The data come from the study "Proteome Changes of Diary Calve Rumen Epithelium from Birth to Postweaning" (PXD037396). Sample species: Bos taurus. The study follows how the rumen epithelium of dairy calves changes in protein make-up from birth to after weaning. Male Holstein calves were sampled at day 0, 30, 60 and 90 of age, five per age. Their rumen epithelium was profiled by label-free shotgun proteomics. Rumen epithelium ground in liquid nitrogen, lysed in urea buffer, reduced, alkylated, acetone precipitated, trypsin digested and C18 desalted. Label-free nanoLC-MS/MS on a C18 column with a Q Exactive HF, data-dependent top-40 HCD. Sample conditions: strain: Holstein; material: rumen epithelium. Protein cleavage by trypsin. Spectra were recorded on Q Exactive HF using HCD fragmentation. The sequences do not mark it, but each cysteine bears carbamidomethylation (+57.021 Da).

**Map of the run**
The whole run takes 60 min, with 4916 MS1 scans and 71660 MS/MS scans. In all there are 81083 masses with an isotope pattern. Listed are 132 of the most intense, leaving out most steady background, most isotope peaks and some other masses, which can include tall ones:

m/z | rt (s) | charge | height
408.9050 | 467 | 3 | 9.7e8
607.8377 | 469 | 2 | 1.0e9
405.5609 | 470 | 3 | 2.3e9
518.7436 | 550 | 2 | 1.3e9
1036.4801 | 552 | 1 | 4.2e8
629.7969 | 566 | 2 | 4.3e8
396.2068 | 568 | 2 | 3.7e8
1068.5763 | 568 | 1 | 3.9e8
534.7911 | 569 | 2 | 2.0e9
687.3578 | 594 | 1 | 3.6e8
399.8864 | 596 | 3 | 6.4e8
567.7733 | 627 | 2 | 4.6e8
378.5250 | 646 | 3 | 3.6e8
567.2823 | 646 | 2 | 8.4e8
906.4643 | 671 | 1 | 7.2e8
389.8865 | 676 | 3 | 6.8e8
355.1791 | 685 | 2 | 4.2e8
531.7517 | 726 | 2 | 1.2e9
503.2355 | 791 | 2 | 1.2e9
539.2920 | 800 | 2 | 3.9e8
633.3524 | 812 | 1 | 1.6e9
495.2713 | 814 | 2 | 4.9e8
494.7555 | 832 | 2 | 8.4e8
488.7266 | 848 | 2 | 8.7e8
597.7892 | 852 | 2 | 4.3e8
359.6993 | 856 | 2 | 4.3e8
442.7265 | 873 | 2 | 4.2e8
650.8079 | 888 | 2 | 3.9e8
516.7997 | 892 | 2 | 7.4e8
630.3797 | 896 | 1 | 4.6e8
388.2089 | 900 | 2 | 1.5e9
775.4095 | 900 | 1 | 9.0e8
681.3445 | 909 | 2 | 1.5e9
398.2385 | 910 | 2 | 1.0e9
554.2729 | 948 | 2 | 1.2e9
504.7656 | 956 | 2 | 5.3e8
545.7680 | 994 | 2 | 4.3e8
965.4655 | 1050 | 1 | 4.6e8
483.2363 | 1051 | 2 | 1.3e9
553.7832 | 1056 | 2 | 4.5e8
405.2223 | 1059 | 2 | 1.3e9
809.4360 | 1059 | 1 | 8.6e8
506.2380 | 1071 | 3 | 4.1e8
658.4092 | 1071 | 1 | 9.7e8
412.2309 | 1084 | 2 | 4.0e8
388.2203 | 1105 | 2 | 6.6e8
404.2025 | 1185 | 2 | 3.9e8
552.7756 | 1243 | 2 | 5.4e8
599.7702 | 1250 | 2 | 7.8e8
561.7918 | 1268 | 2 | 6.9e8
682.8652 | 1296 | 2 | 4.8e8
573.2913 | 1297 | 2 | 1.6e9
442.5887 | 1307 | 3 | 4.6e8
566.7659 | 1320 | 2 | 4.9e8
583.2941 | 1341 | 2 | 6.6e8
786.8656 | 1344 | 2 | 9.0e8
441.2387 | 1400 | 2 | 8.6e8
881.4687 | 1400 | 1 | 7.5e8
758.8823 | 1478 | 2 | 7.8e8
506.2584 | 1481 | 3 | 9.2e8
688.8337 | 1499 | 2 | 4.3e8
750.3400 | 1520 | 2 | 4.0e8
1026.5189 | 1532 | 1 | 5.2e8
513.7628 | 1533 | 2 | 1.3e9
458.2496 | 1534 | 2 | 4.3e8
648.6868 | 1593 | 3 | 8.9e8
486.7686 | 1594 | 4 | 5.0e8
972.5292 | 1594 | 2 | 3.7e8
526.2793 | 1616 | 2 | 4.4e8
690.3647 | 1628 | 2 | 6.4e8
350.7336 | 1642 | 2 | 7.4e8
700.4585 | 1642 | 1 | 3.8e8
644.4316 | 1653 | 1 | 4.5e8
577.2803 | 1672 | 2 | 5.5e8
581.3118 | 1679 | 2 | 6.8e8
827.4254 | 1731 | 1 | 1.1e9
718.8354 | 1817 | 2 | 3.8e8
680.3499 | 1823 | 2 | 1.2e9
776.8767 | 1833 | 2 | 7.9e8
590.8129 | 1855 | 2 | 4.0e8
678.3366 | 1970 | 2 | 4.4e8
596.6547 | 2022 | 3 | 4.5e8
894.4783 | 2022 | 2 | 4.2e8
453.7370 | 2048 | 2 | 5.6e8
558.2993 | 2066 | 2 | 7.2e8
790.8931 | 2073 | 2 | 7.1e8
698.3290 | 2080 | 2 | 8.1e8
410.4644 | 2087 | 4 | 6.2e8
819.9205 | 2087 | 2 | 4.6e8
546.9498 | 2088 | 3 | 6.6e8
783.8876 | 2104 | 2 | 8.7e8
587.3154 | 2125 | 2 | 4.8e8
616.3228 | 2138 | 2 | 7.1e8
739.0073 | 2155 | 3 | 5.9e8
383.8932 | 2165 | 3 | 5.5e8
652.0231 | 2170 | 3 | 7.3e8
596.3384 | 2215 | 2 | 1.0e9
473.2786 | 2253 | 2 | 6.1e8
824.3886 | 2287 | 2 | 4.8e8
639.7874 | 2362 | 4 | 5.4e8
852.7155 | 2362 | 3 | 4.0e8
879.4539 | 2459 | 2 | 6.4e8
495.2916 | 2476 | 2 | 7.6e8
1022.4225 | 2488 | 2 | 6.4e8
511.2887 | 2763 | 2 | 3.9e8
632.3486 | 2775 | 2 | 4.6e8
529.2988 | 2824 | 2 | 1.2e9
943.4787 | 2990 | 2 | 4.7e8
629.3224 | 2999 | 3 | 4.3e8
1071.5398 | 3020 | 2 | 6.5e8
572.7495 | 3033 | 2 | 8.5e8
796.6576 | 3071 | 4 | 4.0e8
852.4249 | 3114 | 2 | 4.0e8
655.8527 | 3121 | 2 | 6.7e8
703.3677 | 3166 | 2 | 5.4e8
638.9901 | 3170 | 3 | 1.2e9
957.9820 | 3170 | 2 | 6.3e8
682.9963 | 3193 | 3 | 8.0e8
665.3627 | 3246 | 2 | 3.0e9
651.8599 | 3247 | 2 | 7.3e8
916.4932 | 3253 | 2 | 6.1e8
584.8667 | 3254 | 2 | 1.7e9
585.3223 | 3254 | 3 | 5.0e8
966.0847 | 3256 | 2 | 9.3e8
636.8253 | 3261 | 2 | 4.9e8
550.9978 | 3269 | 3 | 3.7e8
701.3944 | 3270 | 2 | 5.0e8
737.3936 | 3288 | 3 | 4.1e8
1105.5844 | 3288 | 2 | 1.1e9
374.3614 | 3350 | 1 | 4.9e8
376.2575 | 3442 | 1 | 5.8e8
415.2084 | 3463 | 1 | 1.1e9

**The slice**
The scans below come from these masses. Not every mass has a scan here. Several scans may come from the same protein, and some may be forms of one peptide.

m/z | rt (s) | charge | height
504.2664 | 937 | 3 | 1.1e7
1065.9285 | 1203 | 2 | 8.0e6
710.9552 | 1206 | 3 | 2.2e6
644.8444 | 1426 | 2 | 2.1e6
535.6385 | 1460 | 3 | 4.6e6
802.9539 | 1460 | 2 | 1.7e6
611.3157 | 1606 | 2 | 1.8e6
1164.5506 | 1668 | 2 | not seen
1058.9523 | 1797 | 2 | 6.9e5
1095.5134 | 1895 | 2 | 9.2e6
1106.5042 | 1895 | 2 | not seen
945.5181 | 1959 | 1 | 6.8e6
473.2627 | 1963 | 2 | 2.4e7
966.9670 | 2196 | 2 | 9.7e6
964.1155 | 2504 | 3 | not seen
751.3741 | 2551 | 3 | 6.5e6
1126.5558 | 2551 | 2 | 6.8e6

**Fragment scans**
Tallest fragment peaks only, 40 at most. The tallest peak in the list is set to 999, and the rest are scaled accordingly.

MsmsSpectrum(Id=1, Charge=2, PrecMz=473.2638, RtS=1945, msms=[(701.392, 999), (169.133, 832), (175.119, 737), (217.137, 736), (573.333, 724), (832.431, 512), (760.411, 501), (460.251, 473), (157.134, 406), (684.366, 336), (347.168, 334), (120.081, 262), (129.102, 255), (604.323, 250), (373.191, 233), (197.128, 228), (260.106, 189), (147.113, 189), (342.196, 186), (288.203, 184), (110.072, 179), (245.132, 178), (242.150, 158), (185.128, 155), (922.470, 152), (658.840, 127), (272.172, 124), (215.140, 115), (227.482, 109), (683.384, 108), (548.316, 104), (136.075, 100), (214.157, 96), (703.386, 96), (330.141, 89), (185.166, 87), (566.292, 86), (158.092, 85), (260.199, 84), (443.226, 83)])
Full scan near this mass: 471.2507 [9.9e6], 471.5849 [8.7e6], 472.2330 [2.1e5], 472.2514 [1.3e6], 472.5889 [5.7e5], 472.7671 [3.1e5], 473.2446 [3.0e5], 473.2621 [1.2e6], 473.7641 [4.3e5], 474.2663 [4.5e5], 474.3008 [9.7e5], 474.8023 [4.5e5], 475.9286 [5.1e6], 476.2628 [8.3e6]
Identified fragments:
- 175.119: y_1 +R
- 347.168: y_3 +GD
- 460.251: y_4 +L
- 573.333: y_5 +L
- 701.392: y_6 +Q
- 832.431: y_7 +M
- 245.132: b_2 +IM
- 373.191: b_3 +Q
- 158.092: y_1-NH3
- 330.141: y_3-NH3
- 443.226: y_4-NH3
- 683.384: y_6-H2O
- 684.366: y_6-NH3
- 342.196: y_6-H2O++
- 217.137: a_2
- 260.106: internal MQ
Call: IMQLLGDR
Probability: 0.99
Protein: Amine oxidase [flavin-containing] A (MAOA, P21398)
Another precursor seems to contribute: ALGVNAMLR, charge 2, m/z 472.77; its peaks: b_2 185.128, b_3 242.150, y_2 288.203, y_5 604.323, y_6 703.386, y_7 760.411

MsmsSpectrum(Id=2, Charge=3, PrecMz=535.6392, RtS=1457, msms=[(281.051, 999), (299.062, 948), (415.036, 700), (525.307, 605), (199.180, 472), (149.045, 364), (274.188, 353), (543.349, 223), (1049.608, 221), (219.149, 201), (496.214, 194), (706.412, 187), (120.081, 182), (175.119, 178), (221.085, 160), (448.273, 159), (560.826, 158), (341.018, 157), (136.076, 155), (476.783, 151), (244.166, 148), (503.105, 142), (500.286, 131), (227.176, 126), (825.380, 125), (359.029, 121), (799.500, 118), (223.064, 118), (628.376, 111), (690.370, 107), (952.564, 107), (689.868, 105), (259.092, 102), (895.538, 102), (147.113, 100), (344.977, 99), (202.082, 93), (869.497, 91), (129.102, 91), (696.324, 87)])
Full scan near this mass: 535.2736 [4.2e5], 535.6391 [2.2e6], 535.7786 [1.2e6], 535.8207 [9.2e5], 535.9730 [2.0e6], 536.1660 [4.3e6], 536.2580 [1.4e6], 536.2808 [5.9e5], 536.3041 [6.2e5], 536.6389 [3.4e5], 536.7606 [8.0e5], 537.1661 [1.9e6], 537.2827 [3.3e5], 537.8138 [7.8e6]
Identified fragments:
- 175.119: y_1 +R
- 274.188: y_2 +V
- 500.286: y_4 +PE
- 628.376: y_5 +K
- 895.538: y_8 +PGI
- 448.273: y_8++
- 952.564: y_9 +G
- 476.783: y_9++
- 1049.608: y_10 +P
- 525.307: y_10++
- 560.826: y_11++ +A
- 689.868: y_13++ +EE
- 227.176: b_2 +II
- 199.180: a_2
- 690.370: y_13++ M+1
Call: IIEEAPGPGIKPEVR
Probability: 0.99
Protein: Methylcrotonoyl-CoA carboxylase subunit alpha, mitochondrial (MCCC1, E1BGC1)
Another precursor seems to contribute: GGSYYPVTVK, charge 2, m/z 535.78; its peaks: y_1 147.113, b_3 202.082, y_5 543.349, y_6 706.412, b_8 825.380

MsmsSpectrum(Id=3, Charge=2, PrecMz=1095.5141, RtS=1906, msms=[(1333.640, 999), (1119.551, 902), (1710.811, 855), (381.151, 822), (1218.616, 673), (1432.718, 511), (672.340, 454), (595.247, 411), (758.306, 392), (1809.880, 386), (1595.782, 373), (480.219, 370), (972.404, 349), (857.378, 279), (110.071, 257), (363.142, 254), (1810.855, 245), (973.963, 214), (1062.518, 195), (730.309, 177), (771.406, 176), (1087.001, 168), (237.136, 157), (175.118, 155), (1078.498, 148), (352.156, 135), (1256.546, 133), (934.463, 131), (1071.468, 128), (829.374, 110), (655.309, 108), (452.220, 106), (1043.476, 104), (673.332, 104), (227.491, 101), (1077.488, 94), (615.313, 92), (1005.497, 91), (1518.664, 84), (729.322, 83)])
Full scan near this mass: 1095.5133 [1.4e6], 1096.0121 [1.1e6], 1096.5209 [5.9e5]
Identified fragments:
- 175.118: y_1 +R
- 615.313: y_5
- 672.340: y_6 +G
- 771.406: y_7 +V
- 934.463: y_8 +Y
- 1005.497: y_9 +A
- 1062.518: y_10 +G
- 1119.551: y_11 +G
- 1218.616: y_12 +V
- 1333.640: y_13 +D
- 1432.718: y_14 +V
- 1595.782: y_15 +Y
- 1710.811: y_16 +D
- 1809.880: y_17 +V
- 973.963: y_18++ +H
- 381.151: b_3 +NEH
- 480.219: b_4 +V
- 595.247: b_5 +D
- 758.306: b_6 +Y
- 857.378: b_7 +V
- 972.404: b_8 +D
- 1071.468: b_9 +V
- 1256.546: b_12 +GGA
- 1518.664: b_14 +YV
- 655.309: y_6-NH3
- 363.142: b_3-H2O
- 452.220: a_4
- 730.309: a_6
- 829.374: a_7
- 1043.476: a_9
- 1087.001: prec-NH3++
- 110.071: imm. H
Call: NEHVDYVDVGGAYVGPTQNR
Probability: 0.99
Protein: Amine oxidase [flavin-containing] A (MAOA, P21398)

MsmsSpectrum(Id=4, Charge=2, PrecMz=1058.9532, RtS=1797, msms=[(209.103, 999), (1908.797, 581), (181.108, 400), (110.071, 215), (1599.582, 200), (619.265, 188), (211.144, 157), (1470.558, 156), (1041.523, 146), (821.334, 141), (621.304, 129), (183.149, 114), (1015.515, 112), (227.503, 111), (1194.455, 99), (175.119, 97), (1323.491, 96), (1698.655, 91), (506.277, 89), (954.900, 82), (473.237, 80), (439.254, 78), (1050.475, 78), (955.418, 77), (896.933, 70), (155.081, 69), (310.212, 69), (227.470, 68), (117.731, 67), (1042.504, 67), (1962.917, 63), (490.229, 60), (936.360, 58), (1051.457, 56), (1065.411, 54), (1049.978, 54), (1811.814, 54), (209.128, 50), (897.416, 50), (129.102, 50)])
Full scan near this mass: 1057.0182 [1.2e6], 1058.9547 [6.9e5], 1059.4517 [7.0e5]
Identified fragments:
- 490.229: y_4
- 619.265: y_5 +E
- 821.334: y_7 +SD
- 936.360: y_8 +D
- 1065.411: y_9 +E
- 1194.455: y_10 +E
- 1323.491: y_11 +E
- 1470.558: y_12 +F
- 1599.582: y_13 +E
- 1698.655: y_14 +V
- 1908.797: y_16 +PL
- 954.900: y_16++
- 209.103: b_2 +HA
- 181.108: a_2
- 183.149: internal PL-CO
- 211.144: internal PL
- 310.212: internal PLV
- 439.254: internal PLVE
- 110.071: imm. H
Call: HAPLVEFEEEDSDEREAD
Probability: 0.99
Protein: Methylcrotonoyl-CoA carboxylase subunit alpha, mitochondrial (MCCC1, E1BGC1)

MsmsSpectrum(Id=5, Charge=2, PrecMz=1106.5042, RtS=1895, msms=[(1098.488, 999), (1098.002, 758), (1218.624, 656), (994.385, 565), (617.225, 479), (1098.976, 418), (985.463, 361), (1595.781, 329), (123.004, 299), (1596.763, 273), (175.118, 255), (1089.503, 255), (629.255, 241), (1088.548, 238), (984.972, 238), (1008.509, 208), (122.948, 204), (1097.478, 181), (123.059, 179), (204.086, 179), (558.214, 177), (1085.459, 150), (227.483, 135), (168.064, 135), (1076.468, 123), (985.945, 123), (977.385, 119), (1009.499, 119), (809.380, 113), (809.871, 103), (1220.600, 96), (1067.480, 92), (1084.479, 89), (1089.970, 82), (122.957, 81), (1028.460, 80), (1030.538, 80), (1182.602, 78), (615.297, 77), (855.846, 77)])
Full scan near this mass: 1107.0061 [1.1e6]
Identified fragments:
- 175.118: y_1 +R
- 1218.624: y_12
- 1595.781: y_15 +YVD
- 984.972: y_18++ +HVD[Cation:Na]
- 617.225: b_5
- 994.385: b_8 +YVD
- 1098.002: prec-NH3++
Call: NEHVDYVDVGGAYVGPTQNR with a sodium ion in place of a proton (+21.982 Da); the site is not settled
Probability: 0.30
Protein: Amine oxidase [flavin-containing] A (MAOA, P21398), if the peptide is right

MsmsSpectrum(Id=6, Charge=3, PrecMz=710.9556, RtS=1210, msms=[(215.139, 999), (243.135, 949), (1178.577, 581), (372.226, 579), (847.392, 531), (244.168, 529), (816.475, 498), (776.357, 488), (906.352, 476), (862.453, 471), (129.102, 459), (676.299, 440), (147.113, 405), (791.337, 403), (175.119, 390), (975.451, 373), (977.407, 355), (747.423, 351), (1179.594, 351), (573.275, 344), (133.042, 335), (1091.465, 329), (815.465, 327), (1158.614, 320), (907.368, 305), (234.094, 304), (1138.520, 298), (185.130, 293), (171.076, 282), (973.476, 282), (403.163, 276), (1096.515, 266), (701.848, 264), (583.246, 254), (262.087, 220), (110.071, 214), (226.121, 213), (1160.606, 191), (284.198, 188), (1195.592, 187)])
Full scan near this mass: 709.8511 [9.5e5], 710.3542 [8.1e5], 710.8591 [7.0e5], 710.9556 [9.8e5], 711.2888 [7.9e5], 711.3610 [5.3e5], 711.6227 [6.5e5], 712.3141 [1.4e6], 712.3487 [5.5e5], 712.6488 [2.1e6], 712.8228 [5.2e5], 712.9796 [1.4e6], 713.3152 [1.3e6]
Identified fragments:
- 147.113: y_1 +K
- 372.226: y_3 +PQ
- 676.299: y_6 +GCS
- 791.337: y_7 +D
- 906.352: y_8 +D
- 977.407: y_9 +A
- 243.135: b_2 +LE
- 403.163: b_3 +C
- 129.102: y_1-H2O
- 215.139: a_2
- 133.042: imm. C(cam)
Call: LECYSCVQNADDGCSPQK
Probability: 0.90
Protein: Ly6/PLAUR domain-containing protein 3 (LYPD3, F1MHK5)

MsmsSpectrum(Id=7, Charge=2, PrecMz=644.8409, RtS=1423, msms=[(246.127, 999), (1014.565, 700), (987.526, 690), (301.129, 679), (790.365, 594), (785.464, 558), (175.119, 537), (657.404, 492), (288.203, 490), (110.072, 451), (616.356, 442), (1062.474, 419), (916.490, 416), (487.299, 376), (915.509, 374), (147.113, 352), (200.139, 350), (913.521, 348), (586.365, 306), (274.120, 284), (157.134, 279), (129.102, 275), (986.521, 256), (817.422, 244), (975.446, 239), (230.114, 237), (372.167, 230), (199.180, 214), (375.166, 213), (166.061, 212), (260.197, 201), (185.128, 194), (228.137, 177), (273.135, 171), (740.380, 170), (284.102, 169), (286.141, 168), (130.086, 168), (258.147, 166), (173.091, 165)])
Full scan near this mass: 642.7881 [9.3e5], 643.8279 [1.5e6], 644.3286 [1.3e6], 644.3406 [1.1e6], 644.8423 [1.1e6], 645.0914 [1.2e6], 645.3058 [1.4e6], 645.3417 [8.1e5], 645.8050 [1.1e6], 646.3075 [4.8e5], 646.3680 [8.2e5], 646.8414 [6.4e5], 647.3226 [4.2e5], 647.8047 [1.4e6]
Identified fragments: nothing assigned
Call: unassigned

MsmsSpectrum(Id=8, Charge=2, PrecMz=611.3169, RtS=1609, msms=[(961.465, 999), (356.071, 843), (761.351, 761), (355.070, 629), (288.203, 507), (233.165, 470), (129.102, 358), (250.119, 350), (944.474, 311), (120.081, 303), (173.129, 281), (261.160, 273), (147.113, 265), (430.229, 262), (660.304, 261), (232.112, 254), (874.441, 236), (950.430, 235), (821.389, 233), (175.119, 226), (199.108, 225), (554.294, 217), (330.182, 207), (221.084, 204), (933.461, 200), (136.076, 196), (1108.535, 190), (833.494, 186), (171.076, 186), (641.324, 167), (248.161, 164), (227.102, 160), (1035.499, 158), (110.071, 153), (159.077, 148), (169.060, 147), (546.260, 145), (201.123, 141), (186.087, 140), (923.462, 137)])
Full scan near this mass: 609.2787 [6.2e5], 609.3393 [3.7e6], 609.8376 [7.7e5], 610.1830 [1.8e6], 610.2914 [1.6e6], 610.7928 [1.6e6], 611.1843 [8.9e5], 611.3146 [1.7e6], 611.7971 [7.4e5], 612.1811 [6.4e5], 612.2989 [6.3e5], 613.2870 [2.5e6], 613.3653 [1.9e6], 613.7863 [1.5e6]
Identified fragments:
- 175.119: y_1 +R
- 546.260: y_5
- 660.304: y_6 +N
- 761.351: y_7 +T
- 874.441: y_8 +I
- 961.465: y_9 +S
- 1108.535: y_10 +F
- 261.160: b_2 +IF
- 330.182: b_3-H2O
- 233.165: a_2
- 120.081: imm. F
Call: IFSITNGGQER
Probability: 0.99
Protein: Amine oxidase [flavin-containing] A (MAOA, P21398)

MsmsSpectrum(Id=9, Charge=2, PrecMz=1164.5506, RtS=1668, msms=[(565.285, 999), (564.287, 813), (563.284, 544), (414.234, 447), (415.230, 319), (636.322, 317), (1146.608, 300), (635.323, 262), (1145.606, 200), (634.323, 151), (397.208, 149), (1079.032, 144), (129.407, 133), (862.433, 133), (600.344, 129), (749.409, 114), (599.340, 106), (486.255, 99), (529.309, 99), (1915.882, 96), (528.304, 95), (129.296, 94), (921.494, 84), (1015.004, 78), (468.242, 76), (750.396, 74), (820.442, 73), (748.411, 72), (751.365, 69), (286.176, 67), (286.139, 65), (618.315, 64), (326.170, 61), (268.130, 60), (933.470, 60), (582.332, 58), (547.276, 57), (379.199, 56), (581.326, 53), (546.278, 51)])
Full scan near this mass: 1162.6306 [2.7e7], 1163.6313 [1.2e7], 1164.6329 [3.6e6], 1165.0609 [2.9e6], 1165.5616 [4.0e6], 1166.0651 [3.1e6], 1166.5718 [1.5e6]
Identified fragments:
- 862.433: y_8
- 933.470: y_9 +A
Call: YLSSASSGETQGGAVAPMTGTVEK
Probability: 0.60
Protein: Methylcrotonoyl-CoA carboxylase subunit alpha, mitochondrial (MCCC1, E1BGC1), if the peptide is right

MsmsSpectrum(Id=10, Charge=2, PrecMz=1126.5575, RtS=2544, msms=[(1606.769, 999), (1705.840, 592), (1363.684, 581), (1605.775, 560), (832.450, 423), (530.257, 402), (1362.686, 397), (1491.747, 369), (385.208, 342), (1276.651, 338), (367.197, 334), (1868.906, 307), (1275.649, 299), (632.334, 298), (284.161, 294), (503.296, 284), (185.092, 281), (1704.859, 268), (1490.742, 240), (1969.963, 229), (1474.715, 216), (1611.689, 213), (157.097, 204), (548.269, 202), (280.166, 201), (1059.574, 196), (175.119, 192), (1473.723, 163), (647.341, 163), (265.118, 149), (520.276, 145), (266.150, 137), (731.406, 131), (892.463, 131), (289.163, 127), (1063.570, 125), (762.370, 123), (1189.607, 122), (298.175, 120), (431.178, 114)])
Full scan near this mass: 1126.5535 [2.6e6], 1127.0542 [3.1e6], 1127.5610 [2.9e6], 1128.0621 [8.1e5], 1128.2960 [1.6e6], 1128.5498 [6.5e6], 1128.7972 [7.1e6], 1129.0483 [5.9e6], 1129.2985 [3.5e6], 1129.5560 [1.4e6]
Identified fragments:
- 175.119: y_1 +R
- 289.163: y_2 +N
- 503.296: y_4 +TL
- 632.334: y_5 +E
- 731.406: y_6 +V
- 832.450: y_7 +T
- 1059.574: y_9 +NI
- 1275.649: y_11 +SE
- 1362.686: y_12 +S
- 1490.742: y_13 +Q
- 1605.775: y_14 +D
- 1704.859: y_15 +V
- 185.092: b_2 +SP
- 284.161: b_3 +V
- 385.208: b_4 +T
- 548.269: b_5 +Y
- 647.341: b_6 +V
- 762.370: b_7 +D
- 1473.723: y_13-NH3
- 266.150: b_3-H2O
- 367.197: b_4-H2O
- 530.257: b_5-H2O
- 157.097: a_2
- 520.276: a_5
- 265.118: internal TY
- 280.166: internal PVT-H2O
- 298.175: internal PVT
- 1276.651: y_11 M+1
- 1363.684: y_12 M+1
- 1474.715: y_13-NH3 M+1
- 1491.747: y_13 M+1
- 1606.769: y_14 M+1
Call: SPVTYVDQSSENITVETLNR
Probability: 0.99
Protein: Amine oxidase [flavin-containing] A (MAOA, P21398)

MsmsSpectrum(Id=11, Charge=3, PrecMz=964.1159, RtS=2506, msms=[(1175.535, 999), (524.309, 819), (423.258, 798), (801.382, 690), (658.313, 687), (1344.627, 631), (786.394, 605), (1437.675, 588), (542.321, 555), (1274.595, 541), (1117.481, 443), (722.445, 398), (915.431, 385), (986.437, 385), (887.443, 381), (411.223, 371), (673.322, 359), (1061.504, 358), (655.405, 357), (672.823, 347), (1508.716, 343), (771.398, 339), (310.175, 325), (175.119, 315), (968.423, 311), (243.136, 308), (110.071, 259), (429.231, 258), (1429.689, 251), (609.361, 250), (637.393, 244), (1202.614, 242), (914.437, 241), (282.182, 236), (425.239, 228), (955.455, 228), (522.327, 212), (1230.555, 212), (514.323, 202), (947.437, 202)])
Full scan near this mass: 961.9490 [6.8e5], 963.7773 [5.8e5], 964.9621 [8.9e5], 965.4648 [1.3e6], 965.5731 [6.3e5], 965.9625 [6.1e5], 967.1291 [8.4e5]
Identified fragments:
- 175.119: y_1 +R
- 801.382: y_8
- 915.431: y_9 +N
- 1344.627: y_13
- 672.823: y_13++
- 986.437: b_9
- 1117.481: b_10 +M
- 1230.555: b_11 +I
- 968.423: b_9-H2O
- 110.071: imm. H
- 673.322: y_13++ M+1
Call: SSQHSLCSVMIVDTPGFQNPEQGGSAR at M+1
Probability: 0.90
Protein: Unconventional myosin-XVIIIa (MYO18A, A0AAA9S813)

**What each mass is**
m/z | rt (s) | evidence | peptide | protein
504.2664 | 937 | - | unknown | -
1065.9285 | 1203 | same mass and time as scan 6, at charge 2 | LECYSCVQNADDGCSPQK | LYPD3
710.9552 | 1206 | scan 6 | LECYSCVQNADDGCSPQK | LYPD3
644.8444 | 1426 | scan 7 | unknown | -
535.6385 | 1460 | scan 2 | IIEEAPGPGIKPEVR | MCCC1
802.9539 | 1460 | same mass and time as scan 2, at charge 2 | IIEEAPGPGIKPEVR | MCCC1
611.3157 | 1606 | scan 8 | IFSITNGGQER | MAOA
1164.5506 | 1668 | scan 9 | YLSSASSGETQGGAVAPMTGTVEK (uncertain) | MCCC1, if the peptide is right
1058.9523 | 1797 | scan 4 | HAPLVEFEEEDSDEREAD | MCCC1
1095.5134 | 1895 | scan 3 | NEHVDYVDVGGAYVGPTQNR | MAOA
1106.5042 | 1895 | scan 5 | NEHVDYVDVGGAYVGPTQNR plus a sodium ion in place of a proton (+21.982 Da), site not determined (only a guess) | MAOA, if the peptide is right
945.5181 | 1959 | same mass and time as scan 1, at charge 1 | IMQLLGDR | MAOA
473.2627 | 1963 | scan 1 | IMQLLGDR | MAOA
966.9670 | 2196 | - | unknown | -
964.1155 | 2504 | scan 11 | SSQHSLCSVMIVDTPGFQNPEQGGSAR at M+1 | MYO18A
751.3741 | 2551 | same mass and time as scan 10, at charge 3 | SPVTYVDQSSENITVETLNR | MAOA
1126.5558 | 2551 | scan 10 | SPVTYVDQSSENITVETLNR | MAOA

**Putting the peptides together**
- Scans 1, 3, 8 and 10: 4 peptides of Amine oxidase [flavin-containing] A (MAOA, P21398). These scans cover residues 57-76, 207-217, 230-237 and 242-261 of its 527 residues. Scan 5 may belong here too.
- Scans 2 and 4: 2 peptides of Methylcrotonoyl-CoA carboxylase subunit alpha, mitochondrial (MCCC1, E1BGC1). These scans cover residues 309-323 and 732-749 of its 749 residues. Scan 9 may belong here too.